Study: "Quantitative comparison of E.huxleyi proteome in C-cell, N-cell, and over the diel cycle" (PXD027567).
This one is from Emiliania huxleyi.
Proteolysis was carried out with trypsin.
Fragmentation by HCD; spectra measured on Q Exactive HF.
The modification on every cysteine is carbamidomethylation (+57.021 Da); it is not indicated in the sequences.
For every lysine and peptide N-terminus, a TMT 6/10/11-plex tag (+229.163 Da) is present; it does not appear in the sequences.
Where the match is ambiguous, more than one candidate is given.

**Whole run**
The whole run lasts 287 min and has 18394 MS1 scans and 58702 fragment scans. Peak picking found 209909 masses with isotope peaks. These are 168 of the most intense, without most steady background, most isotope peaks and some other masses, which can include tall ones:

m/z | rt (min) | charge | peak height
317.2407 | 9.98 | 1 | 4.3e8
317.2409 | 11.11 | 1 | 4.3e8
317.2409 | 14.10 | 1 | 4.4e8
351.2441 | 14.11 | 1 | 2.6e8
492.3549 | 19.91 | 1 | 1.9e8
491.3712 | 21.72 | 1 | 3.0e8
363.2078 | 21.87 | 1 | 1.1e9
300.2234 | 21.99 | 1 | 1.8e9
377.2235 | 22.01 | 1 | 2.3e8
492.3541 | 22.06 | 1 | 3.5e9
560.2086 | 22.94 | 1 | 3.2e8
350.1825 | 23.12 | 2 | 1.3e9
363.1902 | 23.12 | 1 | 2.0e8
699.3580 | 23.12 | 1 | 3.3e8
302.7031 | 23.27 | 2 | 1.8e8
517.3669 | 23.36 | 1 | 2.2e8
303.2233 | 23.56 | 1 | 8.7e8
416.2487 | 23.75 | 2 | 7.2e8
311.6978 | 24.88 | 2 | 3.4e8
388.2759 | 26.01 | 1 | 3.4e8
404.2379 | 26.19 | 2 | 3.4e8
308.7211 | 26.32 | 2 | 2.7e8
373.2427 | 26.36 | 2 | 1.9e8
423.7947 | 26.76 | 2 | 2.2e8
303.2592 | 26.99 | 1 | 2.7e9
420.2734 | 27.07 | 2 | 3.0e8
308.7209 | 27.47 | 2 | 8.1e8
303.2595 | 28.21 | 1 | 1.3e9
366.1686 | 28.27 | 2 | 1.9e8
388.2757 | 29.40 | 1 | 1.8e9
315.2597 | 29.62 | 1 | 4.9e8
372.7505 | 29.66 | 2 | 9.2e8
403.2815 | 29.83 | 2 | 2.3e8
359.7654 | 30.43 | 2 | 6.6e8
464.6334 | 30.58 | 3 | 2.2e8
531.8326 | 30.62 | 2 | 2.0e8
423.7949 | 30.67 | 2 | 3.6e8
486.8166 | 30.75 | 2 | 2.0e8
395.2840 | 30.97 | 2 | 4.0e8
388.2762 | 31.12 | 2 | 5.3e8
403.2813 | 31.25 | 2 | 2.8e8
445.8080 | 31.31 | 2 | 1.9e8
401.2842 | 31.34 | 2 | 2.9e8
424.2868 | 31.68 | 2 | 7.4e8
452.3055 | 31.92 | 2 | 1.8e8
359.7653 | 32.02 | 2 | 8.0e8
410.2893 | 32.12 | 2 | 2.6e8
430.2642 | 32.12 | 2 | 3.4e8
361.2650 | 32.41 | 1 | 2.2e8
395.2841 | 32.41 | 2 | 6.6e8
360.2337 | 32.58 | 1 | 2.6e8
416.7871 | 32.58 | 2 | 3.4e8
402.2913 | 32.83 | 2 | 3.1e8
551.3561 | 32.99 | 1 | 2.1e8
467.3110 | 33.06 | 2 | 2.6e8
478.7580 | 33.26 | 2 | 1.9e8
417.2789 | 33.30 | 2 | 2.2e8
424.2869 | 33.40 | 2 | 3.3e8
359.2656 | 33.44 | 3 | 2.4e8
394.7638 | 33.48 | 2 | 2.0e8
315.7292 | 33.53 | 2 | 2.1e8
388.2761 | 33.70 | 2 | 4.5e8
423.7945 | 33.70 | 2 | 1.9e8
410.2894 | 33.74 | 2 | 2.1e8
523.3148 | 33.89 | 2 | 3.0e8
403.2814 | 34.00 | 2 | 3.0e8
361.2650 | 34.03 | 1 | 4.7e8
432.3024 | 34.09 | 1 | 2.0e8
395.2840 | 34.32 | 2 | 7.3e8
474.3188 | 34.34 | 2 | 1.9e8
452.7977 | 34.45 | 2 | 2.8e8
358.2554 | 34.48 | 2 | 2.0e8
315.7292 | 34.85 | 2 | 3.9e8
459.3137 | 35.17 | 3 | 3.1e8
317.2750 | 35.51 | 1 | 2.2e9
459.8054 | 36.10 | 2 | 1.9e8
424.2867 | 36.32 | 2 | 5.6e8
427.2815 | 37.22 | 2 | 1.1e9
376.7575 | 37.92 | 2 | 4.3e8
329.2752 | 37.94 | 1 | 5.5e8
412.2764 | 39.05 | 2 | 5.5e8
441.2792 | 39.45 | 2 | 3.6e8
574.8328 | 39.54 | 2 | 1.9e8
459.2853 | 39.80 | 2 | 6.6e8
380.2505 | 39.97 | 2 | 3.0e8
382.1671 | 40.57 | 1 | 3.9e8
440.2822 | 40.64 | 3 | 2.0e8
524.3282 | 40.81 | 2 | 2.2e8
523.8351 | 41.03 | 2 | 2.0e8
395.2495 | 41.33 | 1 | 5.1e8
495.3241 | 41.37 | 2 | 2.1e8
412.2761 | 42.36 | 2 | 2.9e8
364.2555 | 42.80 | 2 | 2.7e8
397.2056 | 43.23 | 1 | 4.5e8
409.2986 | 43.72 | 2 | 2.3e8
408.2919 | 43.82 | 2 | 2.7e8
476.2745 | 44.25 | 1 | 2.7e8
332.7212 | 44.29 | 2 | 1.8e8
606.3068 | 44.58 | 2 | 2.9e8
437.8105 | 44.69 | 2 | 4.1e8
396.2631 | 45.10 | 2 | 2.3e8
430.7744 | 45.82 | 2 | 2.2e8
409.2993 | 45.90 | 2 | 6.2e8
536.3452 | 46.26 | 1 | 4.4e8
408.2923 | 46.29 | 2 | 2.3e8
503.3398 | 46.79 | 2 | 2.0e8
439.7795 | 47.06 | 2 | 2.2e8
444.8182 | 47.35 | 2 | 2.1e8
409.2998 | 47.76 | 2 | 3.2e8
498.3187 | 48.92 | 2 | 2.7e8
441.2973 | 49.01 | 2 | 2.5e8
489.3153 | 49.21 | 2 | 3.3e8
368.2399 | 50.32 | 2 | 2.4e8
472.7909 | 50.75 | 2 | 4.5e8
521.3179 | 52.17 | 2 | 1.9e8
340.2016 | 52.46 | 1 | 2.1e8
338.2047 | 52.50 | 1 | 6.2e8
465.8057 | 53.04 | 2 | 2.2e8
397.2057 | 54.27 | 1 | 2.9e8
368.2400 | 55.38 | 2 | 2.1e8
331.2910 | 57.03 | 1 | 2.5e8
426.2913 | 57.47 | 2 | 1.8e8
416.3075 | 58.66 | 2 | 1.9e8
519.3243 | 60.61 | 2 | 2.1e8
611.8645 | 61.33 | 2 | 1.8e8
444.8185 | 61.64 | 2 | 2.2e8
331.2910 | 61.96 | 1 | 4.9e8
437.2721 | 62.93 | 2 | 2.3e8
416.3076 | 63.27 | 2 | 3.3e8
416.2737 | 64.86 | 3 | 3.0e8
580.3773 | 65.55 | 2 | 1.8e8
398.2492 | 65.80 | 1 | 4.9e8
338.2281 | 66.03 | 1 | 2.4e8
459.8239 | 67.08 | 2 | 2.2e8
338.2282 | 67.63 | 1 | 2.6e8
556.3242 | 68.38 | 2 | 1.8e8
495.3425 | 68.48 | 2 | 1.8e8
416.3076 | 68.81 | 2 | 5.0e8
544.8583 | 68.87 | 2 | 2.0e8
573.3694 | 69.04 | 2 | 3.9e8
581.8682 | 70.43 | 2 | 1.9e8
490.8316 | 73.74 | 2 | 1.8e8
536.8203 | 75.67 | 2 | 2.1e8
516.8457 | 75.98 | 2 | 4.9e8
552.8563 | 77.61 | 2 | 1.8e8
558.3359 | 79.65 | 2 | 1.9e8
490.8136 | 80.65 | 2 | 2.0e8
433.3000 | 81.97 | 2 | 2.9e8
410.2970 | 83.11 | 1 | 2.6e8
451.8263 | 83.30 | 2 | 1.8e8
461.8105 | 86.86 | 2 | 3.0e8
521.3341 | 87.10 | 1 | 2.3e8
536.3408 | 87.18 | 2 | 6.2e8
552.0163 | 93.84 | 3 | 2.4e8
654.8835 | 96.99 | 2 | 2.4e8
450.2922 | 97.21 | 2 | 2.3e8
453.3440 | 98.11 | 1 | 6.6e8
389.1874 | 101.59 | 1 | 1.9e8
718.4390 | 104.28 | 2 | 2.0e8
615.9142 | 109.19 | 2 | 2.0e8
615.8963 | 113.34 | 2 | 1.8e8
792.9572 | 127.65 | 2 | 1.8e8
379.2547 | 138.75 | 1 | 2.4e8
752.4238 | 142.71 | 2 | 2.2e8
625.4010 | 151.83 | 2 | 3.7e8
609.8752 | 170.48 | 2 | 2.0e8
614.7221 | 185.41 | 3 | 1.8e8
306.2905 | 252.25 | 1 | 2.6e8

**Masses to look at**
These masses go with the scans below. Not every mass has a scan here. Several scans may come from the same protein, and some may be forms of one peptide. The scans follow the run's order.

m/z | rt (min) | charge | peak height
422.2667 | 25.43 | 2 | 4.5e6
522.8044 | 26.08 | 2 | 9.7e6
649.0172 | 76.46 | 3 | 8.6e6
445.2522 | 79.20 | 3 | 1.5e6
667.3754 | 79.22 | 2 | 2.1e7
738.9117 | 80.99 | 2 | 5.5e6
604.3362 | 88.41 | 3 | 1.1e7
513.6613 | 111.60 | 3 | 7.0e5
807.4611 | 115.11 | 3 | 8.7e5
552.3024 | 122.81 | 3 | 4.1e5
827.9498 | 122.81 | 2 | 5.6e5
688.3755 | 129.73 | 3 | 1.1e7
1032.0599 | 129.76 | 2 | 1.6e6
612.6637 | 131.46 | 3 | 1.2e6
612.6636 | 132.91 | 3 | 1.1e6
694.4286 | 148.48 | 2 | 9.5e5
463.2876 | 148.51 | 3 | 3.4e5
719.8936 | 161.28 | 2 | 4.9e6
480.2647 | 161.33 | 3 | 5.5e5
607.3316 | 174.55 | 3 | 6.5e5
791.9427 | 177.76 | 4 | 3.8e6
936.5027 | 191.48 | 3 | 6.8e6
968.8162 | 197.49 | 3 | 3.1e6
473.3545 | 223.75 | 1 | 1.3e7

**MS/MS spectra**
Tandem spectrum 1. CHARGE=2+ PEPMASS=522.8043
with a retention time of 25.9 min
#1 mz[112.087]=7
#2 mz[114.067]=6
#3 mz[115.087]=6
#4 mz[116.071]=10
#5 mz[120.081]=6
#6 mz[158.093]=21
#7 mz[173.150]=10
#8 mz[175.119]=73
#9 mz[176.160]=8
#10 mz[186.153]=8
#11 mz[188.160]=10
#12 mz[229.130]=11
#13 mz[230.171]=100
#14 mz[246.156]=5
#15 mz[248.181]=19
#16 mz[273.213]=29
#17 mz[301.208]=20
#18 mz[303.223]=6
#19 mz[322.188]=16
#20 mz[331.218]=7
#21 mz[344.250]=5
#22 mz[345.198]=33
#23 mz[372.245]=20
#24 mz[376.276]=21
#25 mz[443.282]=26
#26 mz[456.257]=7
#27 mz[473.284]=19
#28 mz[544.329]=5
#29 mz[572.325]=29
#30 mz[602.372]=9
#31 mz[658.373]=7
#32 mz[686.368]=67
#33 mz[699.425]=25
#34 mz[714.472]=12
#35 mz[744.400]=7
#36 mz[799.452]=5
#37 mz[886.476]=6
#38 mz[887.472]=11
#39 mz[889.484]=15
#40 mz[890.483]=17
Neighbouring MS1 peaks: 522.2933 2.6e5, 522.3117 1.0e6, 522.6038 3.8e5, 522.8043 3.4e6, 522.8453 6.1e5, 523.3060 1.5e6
ID: AAAENIAR
Certainty: 95%
Identified fragments: 112.087 is immonium R-NH3, 158.093 is y1-NH3, 175.119 is y1, 229.130 is y2-NH3, 230.171 is tag ion, 246.156 is y2, 273.213 is a1, 301.208 is b1, 344.250 is a2, 372.245 is b2, 443.282 is b3, 456.257 is y4-NH3, 473.284 is y4, 544.329 is a4, 572.325 is b4, 658.373 is a5, 686.368 is b5, 744.400 is y7, 799.452 is b6

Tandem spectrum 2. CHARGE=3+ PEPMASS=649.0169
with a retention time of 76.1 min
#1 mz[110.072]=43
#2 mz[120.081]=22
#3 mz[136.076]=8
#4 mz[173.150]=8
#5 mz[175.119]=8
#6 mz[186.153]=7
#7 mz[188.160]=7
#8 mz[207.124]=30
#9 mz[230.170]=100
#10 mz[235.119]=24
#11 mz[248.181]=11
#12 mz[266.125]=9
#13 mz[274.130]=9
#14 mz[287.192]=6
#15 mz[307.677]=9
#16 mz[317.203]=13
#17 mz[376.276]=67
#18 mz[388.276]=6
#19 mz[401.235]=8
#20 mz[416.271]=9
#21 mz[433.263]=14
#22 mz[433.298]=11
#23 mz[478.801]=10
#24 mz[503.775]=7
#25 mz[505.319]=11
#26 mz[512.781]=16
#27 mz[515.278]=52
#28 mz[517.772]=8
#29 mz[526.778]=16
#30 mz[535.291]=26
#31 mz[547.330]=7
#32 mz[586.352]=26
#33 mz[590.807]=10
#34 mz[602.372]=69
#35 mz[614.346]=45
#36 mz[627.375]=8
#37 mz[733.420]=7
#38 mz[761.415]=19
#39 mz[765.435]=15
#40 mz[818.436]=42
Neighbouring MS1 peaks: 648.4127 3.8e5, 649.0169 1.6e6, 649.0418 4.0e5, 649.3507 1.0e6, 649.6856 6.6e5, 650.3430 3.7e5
ID: GNNVFGPHQYPEK
Certainty: 99%
Identified fragments: 110.072 is immonium H, 120.081 is immonium F, 136.076 is immonium Y, 207.124 is internal-PH-CO, 230.170 is tag ion, 235.119 is internal-PH, 266.125 is internal-HQ, 287.192 is b1, 376.276 is y1, 401.235 is b2, 505.319 is y2, 515.278 is b3, 517.772 is b8-H2O 2+, 526.778 is b8 2+, 586.352 is a4, 590.807 is b9 2+, 602.372 is y3, 614.346 is b4, 733.420 is a5, 761.415 is b5, 765.435 is y4, 818.436 is b6

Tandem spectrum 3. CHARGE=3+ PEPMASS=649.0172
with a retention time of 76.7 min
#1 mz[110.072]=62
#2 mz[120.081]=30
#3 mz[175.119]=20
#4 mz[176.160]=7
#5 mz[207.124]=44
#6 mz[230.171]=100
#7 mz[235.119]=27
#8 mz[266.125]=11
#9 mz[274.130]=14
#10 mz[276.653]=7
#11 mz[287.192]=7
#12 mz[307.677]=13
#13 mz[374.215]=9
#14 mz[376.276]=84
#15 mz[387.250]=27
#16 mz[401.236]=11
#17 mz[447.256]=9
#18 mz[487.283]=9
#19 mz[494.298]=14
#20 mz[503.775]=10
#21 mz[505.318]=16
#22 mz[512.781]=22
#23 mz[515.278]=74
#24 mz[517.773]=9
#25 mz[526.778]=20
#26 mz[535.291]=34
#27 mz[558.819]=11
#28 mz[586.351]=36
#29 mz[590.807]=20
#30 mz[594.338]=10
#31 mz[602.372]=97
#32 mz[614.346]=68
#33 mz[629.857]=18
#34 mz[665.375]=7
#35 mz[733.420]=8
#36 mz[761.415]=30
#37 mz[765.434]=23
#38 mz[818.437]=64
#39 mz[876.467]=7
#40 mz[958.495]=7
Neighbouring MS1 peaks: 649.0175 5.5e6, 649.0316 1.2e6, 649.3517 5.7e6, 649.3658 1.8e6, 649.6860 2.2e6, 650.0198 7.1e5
Same precursor as scan 2. Shared peaks include scan 2's b5, b6, b8 2+, b9 2+, y1, y2, y3 and y4.
ID: GNNVFGPHQYPEK
Certainty: 99%
Identified fragments: 110.072 is immonium H, 120.081 is immonium F, 207.124 is internal-PH-CO, 230.171 is tag ion, 235.119 is internal-PH, 266.125 is internal-HQ, 287.192 is b1, 374.215 is y4-H2O 2+, 376.276 is y1, 401.236 is b2, 487.283 is a3, 505.318 is y2, 515.278 is b3, 517.773 is b8-H2O 2+, 526.778 is b8 2+, 586.351 is a4, 590.807 is b9 2+, 602.372 is y3, 614.346 is b4, 733.420 is a5, 761.415 is b5, 765.434 is y4, 818.437 is b6, 876.467 is y5-NH3

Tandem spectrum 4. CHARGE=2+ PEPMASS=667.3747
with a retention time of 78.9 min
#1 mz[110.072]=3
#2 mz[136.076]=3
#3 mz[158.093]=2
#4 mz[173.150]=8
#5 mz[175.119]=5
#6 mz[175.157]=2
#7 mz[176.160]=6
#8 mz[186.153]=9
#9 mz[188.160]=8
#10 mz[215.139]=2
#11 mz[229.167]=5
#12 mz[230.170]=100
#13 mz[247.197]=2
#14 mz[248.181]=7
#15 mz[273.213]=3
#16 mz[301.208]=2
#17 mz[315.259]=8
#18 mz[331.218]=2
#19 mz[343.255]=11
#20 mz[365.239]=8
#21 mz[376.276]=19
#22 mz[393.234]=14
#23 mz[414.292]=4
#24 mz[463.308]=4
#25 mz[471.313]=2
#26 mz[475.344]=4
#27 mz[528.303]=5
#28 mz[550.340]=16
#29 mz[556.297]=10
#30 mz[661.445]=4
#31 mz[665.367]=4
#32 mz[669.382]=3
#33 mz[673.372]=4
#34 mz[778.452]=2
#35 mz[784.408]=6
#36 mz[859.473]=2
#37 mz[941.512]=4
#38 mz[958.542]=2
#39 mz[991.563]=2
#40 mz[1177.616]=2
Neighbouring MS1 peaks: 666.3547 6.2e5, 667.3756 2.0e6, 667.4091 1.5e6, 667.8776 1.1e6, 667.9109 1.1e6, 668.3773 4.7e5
ID: YYIDSSK
Certainty: 99%
Identified fragments: 136.076 is immonium Y, 230.170 is tag ion, 365.239 is a1, 376.276 is y1, 393.234 is b1, 463.308 is y2, 528.303 is a2, 550.340 is y3, 556.297 is b2, 665.367 is y4, 669.382 is b3, 778.452 is y5, 784.408 is b4, 941.512 is y6

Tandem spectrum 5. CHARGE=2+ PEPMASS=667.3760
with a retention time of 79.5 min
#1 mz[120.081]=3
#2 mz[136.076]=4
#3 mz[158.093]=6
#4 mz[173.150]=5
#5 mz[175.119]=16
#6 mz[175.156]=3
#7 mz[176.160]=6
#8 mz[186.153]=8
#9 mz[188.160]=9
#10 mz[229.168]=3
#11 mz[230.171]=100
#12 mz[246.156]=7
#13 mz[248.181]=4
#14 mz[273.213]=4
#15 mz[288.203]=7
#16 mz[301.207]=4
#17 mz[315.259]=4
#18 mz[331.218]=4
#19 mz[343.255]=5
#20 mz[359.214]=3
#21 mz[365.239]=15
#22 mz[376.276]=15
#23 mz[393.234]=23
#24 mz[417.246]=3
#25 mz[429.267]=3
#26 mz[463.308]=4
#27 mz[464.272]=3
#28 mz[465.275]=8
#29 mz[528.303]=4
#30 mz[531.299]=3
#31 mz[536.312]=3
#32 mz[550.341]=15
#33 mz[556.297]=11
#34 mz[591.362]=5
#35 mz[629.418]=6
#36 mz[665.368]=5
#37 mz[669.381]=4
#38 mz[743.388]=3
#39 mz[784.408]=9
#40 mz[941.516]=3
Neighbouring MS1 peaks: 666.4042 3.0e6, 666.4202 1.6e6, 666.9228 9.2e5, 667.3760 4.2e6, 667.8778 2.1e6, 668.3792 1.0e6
Same precursor as scan 4. The peaks in common include that scan's b2, b3, b4, y1, y2, y3, y4 and y6.
ID: YYIDSSK
Certainty: 99%
Identified fragments: 136.076 is immonium Y, 230.171 is tag ion, 365.239 is a1, 376.276 is y1, 393.234 is b1, 463.308 is y2, 528.303 is a2, 550.341 is y3, 556.297 is b2, 665.368 is y4, 669.381 is b3, 784.408 is b4, 941.516 is y6

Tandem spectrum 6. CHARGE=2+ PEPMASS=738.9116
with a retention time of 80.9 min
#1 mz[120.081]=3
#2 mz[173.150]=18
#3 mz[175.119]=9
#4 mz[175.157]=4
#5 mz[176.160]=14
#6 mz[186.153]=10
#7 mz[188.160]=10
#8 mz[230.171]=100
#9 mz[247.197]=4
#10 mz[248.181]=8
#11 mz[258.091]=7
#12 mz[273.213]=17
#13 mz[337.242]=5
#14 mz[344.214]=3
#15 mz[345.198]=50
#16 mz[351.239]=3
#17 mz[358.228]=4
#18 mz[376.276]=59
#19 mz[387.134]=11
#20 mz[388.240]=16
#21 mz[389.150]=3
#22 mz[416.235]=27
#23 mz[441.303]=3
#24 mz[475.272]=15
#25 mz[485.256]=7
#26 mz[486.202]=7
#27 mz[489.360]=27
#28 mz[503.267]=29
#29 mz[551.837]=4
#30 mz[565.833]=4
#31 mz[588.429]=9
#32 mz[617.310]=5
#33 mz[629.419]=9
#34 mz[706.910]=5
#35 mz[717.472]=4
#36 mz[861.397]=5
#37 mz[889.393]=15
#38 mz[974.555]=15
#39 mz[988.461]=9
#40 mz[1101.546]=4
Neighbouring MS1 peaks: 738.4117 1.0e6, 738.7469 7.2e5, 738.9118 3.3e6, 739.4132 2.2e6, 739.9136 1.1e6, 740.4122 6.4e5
ID: DASPCEVIK
Certainty: 99%
Identified fragments: 230.171 is tag ion, 258.091 is internal-PC, 345.198 is b1, 376.276 is y1, 387.134 is internal-PCE, 388.240 is a2, 389.150 is internal-CEV, 416.235 is b2, 475.272 is a3, 485.256 is b3-H2O, 486.202 is internal-PCEV, 489.360 is y2, 503.267 is b3, 588.429 is y3, 717.472 is y4, 861.397 is a6, 889.393 is b6, 974.555 is y6, 988.461 is b7, 1101.546 is b8

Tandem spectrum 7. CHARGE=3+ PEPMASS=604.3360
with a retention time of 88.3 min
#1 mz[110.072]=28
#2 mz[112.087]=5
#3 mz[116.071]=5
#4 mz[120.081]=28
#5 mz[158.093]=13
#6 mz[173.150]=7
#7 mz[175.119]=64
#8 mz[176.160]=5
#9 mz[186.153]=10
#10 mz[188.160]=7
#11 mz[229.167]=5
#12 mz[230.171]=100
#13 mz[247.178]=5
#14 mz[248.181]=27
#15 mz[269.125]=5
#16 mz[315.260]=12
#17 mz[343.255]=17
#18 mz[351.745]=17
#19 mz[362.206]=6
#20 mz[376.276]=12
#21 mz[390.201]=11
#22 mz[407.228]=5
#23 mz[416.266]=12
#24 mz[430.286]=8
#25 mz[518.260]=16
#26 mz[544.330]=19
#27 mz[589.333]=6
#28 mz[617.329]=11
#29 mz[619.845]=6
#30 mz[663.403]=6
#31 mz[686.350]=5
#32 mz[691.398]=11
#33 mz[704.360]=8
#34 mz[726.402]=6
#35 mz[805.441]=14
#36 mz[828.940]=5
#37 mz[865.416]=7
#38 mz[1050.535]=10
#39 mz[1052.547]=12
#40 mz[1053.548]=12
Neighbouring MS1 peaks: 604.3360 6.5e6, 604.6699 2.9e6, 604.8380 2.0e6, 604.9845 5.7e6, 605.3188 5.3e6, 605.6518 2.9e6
ID: CQVSFEEGLKR
Certainty: 99%
Identified fragments: 112.087 is immonium R-NH3, 120.081 is immonium F, 158.093 is y1-NH3, 175.119 is y1, 230.171 is tag ion, 351.745 is y4 2+, 362.206 is a1, 390.201 is b1, 416.266 is y5 2+, 518.260 is b2, 589.333 is a3, 617.329 is b3, 686.350 is b4-H2O, 704.360 is b4

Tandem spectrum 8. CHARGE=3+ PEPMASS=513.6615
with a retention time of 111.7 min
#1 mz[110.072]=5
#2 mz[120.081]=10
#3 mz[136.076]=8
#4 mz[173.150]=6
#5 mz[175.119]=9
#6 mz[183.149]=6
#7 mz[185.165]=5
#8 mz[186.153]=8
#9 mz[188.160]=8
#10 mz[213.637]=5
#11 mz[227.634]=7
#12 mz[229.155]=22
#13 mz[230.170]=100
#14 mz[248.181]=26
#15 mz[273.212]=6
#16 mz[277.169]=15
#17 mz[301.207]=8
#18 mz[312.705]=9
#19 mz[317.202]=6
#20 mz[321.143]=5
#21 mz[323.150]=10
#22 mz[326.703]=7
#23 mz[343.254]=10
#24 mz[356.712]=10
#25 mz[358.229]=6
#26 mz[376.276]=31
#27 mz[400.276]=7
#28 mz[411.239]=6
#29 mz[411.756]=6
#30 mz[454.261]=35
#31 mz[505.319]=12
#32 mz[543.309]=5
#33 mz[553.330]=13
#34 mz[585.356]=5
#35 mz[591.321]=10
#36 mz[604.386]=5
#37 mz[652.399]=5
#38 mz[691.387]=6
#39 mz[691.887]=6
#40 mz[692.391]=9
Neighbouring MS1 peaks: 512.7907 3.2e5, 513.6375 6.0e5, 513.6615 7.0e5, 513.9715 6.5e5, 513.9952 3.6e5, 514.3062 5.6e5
ID: SHVVIGLVEK
Certainty: 99%
Identified fragments: 110.072 is immonium H, 227.634 is b2 2+, 230.170 is tag ion, 277.169 is b3 2+, 317.202 is b1, 326.703 is b4 2+, 376.276 is y1, 411.756 is b6 2+, 454.261 is b2, 505.319 is y2, 553.330 is b3, 604.386 is y3, 652.399 is b4

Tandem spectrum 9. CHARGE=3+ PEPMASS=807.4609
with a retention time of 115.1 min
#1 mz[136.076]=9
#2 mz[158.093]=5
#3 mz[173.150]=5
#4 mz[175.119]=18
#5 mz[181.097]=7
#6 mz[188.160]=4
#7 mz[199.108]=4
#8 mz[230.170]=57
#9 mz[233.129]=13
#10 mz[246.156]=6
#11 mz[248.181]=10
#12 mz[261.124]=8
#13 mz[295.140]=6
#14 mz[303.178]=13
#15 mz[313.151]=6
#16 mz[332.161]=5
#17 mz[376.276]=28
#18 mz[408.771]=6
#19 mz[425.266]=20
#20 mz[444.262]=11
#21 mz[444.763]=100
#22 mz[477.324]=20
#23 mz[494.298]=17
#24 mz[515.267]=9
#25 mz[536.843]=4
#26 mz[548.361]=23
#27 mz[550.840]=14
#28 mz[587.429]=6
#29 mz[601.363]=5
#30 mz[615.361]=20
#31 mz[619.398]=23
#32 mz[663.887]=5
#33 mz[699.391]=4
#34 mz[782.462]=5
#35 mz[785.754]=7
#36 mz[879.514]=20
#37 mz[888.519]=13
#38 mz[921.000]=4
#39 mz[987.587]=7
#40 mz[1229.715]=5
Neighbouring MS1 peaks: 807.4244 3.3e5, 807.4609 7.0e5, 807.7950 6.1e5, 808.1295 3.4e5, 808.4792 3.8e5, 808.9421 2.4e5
ID: KEGDVLEPTNPYAATK
Certainty: 99%
Identified fragments: 136.076 is immonium Y, 181.097 is internal-PT-H2O, 199.108 is internal-PT, 230.170 is tag ion, 233.129 is internal-PY-CO, 261.124 is internal-PY, 295.140 is internal-PTN-H2O, 313.151 is internal-PTN, 332.161 is internal-PYA, 376.276 is y1, 444.763 is b4 2+, 477.324 is y2, 494.298 is b5 2+, 548.361 is y3, 550.840 is b6 2+, 587.429 is b1, 615.361 is b7 2+, 619.398 is y4, 663.887 is b8 2+, 782.462 is y5, 879.514 is y6, 888.519 is b4, 987.587 is b5, 1229.715 is b7

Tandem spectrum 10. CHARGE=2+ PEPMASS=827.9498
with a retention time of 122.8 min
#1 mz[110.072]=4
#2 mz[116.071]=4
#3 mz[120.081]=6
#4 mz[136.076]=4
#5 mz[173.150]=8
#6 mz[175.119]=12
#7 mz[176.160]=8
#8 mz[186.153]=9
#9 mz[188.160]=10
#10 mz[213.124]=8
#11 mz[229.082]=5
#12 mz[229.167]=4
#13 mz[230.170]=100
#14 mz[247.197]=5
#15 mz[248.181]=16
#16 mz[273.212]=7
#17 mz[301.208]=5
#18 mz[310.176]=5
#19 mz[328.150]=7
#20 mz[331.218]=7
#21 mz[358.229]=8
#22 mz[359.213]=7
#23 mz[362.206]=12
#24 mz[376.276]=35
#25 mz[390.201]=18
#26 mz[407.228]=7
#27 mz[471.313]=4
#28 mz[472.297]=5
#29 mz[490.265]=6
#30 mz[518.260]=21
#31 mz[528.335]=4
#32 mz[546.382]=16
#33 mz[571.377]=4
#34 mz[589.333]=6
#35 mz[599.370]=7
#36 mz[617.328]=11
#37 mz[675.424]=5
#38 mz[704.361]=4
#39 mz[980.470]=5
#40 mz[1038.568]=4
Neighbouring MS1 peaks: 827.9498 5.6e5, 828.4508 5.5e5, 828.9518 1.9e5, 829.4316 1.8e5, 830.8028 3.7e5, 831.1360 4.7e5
Compared with scan 7, the neutral mass is about 156.10 Da lighter. Recurring here: scan 7's b1, b2, b3 and b4.
ID: CQVSFEEGLK
Certainty: 99%
Identified fragments: 120.081 is immonium F, 230.170 is tag ion, 362.206 is a1, 376.276 is y1, 390.201 is b1, 490.265 is a2, 518.260 is b2, 546.382 is y3, 589.333 is a3, 617.328 is b3, 675.424 is y4, 704.361 is b4, 980.470 is b6, 1038.568 is y7

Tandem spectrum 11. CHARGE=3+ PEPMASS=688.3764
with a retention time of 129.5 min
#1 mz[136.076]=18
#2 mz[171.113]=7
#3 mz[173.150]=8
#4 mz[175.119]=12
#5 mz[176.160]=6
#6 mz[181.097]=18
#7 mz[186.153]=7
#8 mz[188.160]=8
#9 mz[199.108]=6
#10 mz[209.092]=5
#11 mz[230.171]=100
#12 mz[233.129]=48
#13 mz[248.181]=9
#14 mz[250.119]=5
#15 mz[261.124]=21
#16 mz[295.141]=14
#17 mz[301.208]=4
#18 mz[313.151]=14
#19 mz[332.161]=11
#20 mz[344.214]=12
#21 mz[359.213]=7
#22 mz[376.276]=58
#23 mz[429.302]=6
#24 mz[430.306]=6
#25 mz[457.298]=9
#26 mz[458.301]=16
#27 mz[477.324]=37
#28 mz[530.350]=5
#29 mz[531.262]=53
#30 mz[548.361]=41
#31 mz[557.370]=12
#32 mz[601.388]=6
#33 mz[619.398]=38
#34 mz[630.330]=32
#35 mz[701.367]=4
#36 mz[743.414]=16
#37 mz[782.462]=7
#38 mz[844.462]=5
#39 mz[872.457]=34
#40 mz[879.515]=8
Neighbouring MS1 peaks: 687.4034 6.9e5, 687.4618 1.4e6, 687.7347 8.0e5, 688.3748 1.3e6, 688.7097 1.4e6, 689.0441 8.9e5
Relative to scan 9, the neutral mass is about 357.25 Da lighter. Shared peaks include scan 9's y1, y2, y3, y4, y5 and y6. Moved by the same mass: that scan's b4 to 531.262 (b3 here), b5 to 630.330 (b4 here), b7 to 872.457 (b6 here).
ID: EGDVLEPTNPYAATK
Certainty: 99%
Identified fragments: 136.076 is immonium Y, 171.113 is internal-PT-CO, 181.097 is internal-PT-H2O, 199.108 is internal-PT, 230.171 is tag ion, 233.129 is internal-PY-CO, 261.124 is internal-PY, 295.141 is internal-PTN-H2O, 313.151 is internal-PTN, 332.161 is internal-PYA, 359.213 is b1, 376.276 is y1, 477.324 is y2, 530.350 is y3-H2O, 531.262 is b3, 548.361 is y3, 601.388 is y4-H2O, 619.398 is y4, 630.330 is b4, 743.414 is b5, 782.462 is y5, 844.462 is a6, 872.457 is b6, 879.515 is y6

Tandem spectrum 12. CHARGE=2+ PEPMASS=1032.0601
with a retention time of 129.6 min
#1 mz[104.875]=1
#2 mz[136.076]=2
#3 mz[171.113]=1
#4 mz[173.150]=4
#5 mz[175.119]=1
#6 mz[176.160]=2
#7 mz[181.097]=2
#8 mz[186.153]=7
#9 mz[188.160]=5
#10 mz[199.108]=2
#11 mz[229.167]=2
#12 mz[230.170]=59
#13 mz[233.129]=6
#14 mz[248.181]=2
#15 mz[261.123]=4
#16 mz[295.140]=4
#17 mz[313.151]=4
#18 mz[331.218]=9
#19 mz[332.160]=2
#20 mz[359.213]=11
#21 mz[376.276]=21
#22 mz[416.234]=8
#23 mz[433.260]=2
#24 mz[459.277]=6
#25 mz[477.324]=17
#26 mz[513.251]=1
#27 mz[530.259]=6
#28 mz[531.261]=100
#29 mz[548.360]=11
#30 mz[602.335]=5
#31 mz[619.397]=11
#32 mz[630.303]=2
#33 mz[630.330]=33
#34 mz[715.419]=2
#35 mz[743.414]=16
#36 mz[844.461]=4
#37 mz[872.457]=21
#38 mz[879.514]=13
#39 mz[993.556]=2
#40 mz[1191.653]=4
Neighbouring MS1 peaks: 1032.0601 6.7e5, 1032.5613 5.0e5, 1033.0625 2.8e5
The same neutral mass as scan 11, in a different charge state and at about the same time. Shared peaks include that scan's b4, b5, b6, y1, y2, y3, y4 and y6.
ID: EGDVLEPTNPYAATK
Certainty: 99%
Identified fragments: 136.076 is immonium Y, 171.113 is internal-PT-CO, 181.097 is internal-PT-H2O, 199.108 is internal-PT, 230.170 is tag ion, 233.129 is internal-PY-CO, 261.123 is internal-PY, 295.140 is internal-PTN-H2O, 313.151 is internal-PTN, 331.218 is a1, 332.160 is internal-PYA, 359.213 is b1, 376.276 is y1, 416.234 is b2, 477.324 is y2, 513.251 is b3-H2O, 531.261 is b3, 548.360 is y3, 602.335 is a4, 619.397 is y4, 630.330 is b4, 715.419 is a5, 743.414 is b5, 844.461 is a6, 872.457 is b6, 879.514 is y6, 993.556 is y7, 1191.653 is y9

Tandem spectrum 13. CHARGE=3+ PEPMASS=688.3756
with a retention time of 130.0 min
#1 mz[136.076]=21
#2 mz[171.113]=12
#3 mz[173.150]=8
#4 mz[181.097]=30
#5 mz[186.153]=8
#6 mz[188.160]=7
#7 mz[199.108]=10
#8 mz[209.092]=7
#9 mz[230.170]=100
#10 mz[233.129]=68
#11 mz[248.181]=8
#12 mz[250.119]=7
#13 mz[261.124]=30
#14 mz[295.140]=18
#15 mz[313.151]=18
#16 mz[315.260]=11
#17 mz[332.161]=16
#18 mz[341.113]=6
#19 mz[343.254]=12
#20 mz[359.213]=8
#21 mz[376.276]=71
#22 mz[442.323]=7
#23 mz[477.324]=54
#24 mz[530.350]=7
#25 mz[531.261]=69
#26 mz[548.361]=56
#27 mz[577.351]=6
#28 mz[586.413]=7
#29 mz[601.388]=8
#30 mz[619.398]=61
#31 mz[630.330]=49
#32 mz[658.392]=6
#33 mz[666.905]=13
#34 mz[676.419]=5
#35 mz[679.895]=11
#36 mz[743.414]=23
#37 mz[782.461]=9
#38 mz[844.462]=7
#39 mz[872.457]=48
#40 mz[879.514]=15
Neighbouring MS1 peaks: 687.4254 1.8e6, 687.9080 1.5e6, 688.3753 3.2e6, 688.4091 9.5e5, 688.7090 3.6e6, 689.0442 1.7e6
Same neutral mass as scan 12, in a different charge state and at about the same time. The peaks in common include scan 12's b4, b5, b6, y1, y2, y3, y4 and y6.
ID: EGDVLEPTNPYAATK
Certainty: 99%
Identified fragments: 136.076 is immonium Y, 171.113 is internal-PT-CO, 181.097 is internal-PT-H2O, 199.108 is internal-PT, 230.170 is tag ion, 233.129 is internal-PY-CO, 261.124 is internal-PY, 295.140 is internal-PTN-H2O, 313.151 is internal-PTN, 332.161 is internal-PYA, 359.213 is b1, 376.276 is y1, 477.324 is y2, 530.350 is y3-H2O, 531.261 is b3, 548.361 is y3, 601.388 is y4-H2O, 619.398 is y4, 630.330 is b4, 743.414 is b5, 782.461 is y5, 844.462 is a6, 872.457 is b6, 879.514 is y6

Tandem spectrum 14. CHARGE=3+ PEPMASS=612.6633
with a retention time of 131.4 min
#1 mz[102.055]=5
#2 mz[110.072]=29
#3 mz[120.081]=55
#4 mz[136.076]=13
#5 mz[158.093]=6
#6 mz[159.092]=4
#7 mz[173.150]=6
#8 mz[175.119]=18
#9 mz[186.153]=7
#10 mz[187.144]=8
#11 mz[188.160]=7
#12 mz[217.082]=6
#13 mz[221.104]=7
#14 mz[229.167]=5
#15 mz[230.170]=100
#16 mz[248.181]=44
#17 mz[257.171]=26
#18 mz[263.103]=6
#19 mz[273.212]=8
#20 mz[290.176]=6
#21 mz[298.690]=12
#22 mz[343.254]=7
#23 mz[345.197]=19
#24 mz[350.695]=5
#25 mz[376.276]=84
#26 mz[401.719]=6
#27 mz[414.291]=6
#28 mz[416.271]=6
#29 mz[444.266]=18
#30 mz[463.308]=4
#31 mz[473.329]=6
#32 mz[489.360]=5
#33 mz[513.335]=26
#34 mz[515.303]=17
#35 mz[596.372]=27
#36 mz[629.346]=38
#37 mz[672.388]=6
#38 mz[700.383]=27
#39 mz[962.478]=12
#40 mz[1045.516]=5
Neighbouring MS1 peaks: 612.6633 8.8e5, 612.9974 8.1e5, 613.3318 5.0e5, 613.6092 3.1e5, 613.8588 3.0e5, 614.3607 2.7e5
ID: DVANAFDTIM[Oxidation]HK
Certainty: 99%
Identified fragments: 110.072 is immonium H, 120.081 is immonium F, 217.082 is internal-DT, 230.170 is tag ion, 257.171 is y2 2+, 263.103 is internal-FD, 345.197 is b1, 376.276 is y1, 416.271 is a2, 444.266 is b2, 513.335 is y2, 515.303 is b3, 596.372 is y3-CH4SO, 629.346 is b4, 672.388 is a5, 700.383 is b5, 962.478 is b7, 1045.516 is b8-H2O

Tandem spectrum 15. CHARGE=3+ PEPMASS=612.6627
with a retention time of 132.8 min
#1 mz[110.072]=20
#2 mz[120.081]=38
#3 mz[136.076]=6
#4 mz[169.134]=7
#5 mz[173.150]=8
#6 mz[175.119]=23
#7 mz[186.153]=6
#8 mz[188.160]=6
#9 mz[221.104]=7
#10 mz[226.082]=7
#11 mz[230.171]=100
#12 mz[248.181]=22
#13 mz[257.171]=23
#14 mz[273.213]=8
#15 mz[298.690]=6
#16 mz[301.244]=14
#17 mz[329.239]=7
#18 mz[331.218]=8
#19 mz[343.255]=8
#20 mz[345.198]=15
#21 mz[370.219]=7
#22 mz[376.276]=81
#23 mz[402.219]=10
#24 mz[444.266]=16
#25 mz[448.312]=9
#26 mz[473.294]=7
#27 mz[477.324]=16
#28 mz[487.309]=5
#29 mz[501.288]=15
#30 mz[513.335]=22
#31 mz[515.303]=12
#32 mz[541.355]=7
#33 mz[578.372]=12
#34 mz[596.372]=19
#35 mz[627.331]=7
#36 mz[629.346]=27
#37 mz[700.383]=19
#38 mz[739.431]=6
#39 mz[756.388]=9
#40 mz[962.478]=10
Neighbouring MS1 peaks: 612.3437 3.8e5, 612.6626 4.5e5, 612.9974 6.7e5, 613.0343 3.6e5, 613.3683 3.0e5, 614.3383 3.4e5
The same precursor as scan 14. The peaks in common include that scan's b2, b3, b4, b5, b7, y1, y2 and y2 2+.
ID: DVANAFDTIM[Oxidation]HK
Certainty: 99%
Identified fragments: 110.072 is immonium H, 120.081 is immonium F, 230.171 is tag ion, 257.171 is y2 2+, 345.198 is b1, 376.276 is y1, 444.266 is b2, 487.309 is a3, 513.335 is y2, 515.303 is b3, 596.372 is y3-CH4SO, 629.346 is b4, 700.383 is b5, 962.478 is b7

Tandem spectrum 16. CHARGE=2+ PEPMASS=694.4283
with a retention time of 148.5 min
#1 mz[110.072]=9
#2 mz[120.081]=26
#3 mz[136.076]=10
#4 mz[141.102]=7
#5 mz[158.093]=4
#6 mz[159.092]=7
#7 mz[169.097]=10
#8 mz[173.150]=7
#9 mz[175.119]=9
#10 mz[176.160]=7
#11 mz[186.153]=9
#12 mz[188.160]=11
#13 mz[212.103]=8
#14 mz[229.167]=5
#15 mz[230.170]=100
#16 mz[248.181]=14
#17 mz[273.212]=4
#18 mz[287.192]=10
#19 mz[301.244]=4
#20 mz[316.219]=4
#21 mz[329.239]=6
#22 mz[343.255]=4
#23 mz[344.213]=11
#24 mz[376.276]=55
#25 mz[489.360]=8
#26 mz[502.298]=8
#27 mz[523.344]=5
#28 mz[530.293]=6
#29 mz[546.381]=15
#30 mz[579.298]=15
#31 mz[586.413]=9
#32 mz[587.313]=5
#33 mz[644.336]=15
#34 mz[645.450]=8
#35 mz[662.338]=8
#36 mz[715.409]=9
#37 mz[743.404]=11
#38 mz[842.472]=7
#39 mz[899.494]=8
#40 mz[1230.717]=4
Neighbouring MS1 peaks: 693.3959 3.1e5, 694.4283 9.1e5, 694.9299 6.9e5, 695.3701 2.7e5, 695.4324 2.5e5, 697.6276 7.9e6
ID: GGWGGVVGIK
Certainty: 99%
Identified fragments: 159.092 is immonium W, 230.170 is tag ion, 287.192 is b1, 316.219 is a2, 344.213 is b2, 376.276 is y1, 489.360 is y2, 502.298 is a3, 530.293 is b3, 546.381 is y3, 587.313 is b4, 644.336 is b5, 645.450 is y4, 715.409 is a6, 743.404 is b6, 842.472 is b7, 899.494 is b8

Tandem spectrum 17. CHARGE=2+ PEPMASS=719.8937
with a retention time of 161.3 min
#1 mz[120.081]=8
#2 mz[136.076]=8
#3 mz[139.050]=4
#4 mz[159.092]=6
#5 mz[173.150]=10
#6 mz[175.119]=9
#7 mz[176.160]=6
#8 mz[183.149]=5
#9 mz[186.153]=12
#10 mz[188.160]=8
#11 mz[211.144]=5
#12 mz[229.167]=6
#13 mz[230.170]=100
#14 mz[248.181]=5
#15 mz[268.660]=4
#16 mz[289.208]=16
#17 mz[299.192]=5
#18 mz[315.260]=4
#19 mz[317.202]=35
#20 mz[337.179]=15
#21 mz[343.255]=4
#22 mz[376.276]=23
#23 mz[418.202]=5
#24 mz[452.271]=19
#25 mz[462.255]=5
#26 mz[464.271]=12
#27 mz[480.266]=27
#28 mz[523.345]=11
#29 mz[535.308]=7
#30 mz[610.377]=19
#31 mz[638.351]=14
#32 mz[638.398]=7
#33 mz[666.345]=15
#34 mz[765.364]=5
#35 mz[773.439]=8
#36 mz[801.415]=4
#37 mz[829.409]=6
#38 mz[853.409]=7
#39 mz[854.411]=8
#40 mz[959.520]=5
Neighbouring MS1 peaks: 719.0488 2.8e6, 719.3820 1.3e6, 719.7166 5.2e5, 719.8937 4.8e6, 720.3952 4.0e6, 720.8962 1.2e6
ID: SYWYSFK
Certainty: 99%
Identified fragments: 120.081 is immonium F, 136.076 is immonium Y, 159.092 is immonium W, 230.170 is tag ion, 289.208 is a1, 317.202 is b1, 376.276 is y1, 452.271 is a2, 462.255 is b2-H2O, 480.266 is b2, 523.345 is y2, 610.377 is y3, 638.351 is a3, 666.345 is b3, 773.439 is y4, 801.415 is a4, 829.409 is b4, 959.520 is y5

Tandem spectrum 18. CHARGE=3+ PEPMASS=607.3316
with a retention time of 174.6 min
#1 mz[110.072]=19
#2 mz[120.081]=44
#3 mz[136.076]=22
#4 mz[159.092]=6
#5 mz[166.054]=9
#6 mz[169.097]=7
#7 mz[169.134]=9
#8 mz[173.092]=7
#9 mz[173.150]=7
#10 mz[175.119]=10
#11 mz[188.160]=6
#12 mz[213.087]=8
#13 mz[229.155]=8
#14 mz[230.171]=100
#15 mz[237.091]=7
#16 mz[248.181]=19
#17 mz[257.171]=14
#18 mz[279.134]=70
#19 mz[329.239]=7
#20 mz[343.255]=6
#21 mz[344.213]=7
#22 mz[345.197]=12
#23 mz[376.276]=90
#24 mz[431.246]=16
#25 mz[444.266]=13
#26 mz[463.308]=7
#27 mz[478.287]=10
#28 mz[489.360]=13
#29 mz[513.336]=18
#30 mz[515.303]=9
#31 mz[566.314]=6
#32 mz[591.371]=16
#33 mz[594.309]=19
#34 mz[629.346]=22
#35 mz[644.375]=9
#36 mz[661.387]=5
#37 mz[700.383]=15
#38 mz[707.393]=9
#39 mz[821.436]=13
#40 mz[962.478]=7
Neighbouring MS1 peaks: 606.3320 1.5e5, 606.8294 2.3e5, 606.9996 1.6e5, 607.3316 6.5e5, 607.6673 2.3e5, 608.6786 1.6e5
Relative to scan 15, this peptide measures about 15.99 Da lighter. Shared peaks include that scan's b2, b3, b4, b5, b7, y1, y2 and y2 2+.
ID: DVANAFDTIMHK
Certainty: 99%
Identified fragments: 110.072 is immonium H, 120.081 is immonium F, 230.171 is tag ion, 257.171 is y2 2+, 345.197 is b1, 376.276 is y1, 444.266 is b2, 513.336 is y2, 515.303 is b3, 629.346 is b4, 644.375 is y3, 700.383 is b5, 962.478 is b7

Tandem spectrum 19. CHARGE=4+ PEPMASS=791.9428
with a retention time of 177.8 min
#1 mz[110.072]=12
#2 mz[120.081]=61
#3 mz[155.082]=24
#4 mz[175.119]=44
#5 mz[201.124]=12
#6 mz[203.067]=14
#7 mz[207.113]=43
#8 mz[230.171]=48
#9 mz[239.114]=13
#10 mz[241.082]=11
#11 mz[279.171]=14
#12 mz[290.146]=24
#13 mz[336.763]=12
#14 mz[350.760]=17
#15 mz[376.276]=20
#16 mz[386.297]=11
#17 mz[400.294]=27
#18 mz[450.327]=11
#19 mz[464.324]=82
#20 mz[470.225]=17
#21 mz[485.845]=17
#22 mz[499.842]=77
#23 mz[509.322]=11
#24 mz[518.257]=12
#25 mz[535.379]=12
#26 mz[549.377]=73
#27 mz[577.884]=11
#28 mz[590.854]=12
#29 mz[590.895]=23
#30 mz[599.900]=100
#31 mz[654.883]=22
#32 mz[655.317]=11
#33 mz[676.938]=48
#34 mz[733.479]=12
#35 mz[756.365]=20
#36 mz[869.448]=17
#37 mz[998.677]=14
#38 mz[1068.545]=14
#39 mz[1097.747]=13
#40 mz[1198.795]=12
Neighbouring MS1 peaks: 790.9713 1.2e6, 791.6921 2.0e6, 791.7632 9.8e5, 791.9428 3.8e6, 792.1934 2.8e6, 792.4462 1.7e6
ID: KLVQAVTPGISDEEVAAQITHVEDR isolated at M+1
Certainty: 99%
Identified fragments: 110.072 is immonium H, 155.082 is internal-PG, 175.119 is y1, 201.124 is internal-VT, 203.067 is internal-SD, 230.171 is tag ion, 239.114 is internal-TH, 290.146 is y2, 350.760 is b2 2+, 400.294 is b3 2+, 464.324 is b4 2+, 470.225 is internal-PGISD, 499.842 is b5 2+, 518.257 is y4, 549.377 is b6 2+, 590.895 is b7-H2O 2+, 599.900 is b7 2+, 655.317 is y5, 676.938 is b9 2+, 733.479 is b10 2+, 756.365 is y6, 869.448 is y7, 998.677 is b5, 1068.545 is y9, 1097.747 is b6, 1198.795 is b7

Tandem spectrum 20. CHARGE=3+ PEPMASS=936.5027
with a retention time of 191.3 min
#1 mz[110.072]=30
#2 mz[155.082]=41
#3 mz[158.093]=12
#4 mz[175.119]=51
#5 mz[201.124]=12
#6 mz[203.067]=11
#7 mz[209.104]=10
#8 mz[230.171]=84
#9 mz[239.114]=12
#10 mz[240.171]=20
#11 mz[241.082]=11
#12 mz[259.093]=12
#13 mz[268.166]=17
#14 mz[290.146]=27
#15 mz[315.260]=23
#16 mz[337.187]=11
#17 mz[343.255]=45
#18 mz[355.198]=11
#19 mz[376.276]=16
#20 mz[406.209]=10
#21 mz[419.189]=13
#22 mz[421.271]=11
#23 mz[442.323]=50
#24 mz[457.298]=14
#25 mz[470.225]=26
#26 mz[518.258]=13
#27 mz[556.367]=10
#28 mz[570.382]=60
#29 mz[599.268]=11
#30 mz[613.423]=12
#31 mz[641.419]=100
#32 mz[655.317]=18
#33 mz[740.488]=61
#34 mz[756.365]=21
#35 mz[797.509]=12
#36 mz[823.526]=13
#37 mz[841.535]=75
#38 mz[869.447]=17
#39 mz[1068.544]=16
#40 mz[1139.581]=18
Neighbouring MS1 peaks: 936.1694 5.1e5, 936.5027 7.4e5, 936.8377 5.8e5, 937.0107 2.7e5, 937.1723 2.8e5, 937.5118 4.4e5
ID: LVQAVTPGISDEEVAAQITHVEDR isolated at M+1
Certainty: 99%
Identified fragments: 110.072 is immonium H, 155.082 is internal-PG, 158.093 is y1-NH3, 175.119 is y1, 201.124 is internal-VT, 203.067 is internal-SD, 230.171 is tag ion, 239.114 is internal-TH, 241.082 is internal-EE-H2O, 259.093 is internal-EE, 268.166 is internal-PGI, 290.146 is y2, 315.260 is a1, 343.255 is b1, 355.198 is internal-VTPG, 419.189 is y3, 442.323 is b2, 470.225 is internal-PGISD, 518.258 is y4, 570.382 is b3, 599.268 is internal-PGISDE, 613.423 is a4, 641.419 is b4, 655.317 is y5, 740.488 is b5, 756.365 is y6, 823.526 is b6-H2O, 841.535 is b6, 869.447 is y7, 1068.544 is y9, 1139.581 is y10

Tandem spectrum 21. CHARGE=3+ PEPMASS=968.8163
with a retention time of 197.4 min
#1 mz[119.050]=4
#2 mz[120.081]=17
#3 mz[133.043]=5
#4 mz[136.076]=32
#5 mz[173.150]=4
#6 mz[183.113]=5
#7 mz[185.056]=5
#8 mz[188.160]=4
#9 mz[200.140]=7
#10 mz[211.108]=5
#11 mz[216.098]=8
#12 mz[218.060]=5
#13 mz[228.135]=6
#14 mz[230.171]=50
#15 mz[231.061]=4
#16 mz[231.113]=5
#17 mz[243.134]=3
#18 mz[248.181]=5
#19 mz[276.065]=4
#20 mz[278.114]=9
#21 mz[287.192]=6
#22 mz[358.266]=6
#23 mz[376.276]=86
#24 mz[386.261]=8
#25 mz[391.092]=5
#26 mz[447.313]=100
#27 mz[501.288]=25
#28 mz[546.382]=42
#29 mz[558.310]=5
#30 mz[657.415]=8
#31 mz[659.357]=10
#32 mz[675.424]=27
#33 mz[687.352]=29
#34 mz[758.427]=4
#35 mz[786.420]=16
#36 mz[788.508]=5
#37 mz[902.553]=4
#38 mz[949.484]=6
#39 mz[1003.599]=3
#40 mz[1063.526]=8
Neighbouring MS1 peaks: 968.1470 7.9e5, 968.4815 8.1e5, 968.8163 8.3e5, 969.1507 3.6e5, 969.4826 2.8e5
ID: GVDGEVYNIGCDDEFTNLEVAK isolated at M+2
Certainty: 99%
Identified fragments: 120.081 is immonium F, 133.043 is immonium C(cam), 136.076 is immonium Y, 200.140 is internal-NI-CO, 216.098 is internal-TN, 218.060 is internal-GC, 228.135 is internal-NI, 230.171 is tag ion, 231.061 is internal-DD, 243.134 is internal-LE, 276.065 is internal-CD, 278.114 is internal-YN, 287.192 is b1, 358.266 is a2, 376.276 is y1, 386.261 is b2, 391.092 is internal-CDD, 447.313 is y2, 501.288 is b3, 546.382 is y3, 558.310 is b4, 657.415 is y4-H2O, 659.357 is a5, 675.424 is y4, 687.352 is b5, 758.427 is a6, 786.420 is b6, 788.508 is y5, 902.553 is y6, 949.484 is b7, 1003.599 is y7, 1063.526 is b8

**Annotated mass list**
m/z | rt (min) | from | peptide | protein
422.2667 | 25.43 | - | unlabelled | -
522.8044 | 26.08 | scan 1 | AAAENIAR | TGD
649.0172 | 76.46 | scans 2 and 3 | GNNVFGPHQYPEK | TGD
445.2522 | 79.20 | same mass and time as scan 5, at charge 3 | YYIDSSK | TGD
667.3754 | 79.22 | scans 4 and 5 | YYIDSSK | TGD
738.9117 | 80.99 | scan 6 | DASPCEVIK | TGD
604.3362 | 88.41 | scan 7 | CQVSFEEGLKR | TGD
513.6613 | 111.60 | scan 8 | SHVVIGLVEK | TGD
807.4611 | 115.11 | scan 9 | KEGDVLEPTNPYAATK | TGD
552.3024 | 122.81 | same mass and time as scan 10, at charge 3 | CQVSFEEGLK | TGD
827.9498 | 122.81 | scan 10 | CQVSFEEGLK | TGD
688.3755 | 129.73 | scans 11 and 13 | EGDVLEPTNPYAATK | TGD
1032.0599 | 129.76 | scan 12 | EGDVLEPTNPYAATK | TGD
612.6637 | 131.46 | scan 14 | DVANAFDTIM[Oxidation]HK | TGD
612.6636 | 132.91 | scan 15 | DVANAFDTIM[Oxidation]HK | TGD
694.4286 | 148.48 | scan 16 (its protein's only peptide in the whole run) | GGWGGVVGIK | Uncharacterized protein (R1DNQ6) (rests on one peptide)
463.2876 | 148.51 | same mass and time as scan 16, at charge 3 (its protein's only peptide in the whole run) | GGWGGVVGIK | Uncharacterized protein (R1DNQ6) (rests on one peptide)
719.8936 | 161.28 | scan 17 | SYWYSFK | TGD
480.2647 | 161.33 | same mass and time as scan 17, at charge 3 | SYWYSFK | TGD
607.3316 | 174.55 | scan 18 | DVANAFDTIMHK | TGD
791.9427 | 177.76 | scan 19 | KLVQAVTPGISDEEVAAQITHVEDR isolated at M+1 | TGD
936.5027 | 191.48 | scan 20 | LVQAVTPGISDEEVAAQITHVEDR isolated at M+1 | TGD
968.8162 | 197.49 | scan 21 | GVDGEVYNIGCDDEFTNLEVAK isolated at M+2 | TGD
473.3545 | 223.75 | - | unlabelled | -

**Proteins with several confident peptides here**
- Scans 1, 2, 3, 4, 5, 6, 7, 8, 9, 10, 11, 12, 13, 14, 15, 17, 18, 19, 20 and 21: 14 peptides of dTDP-glucose 4,6-dehydratase (TGD, R1ESH1). These scans cover residues 41-50, 167-197, 205-217, 249-307, 314-320, 328-338 and 368-376 of its 378 residues.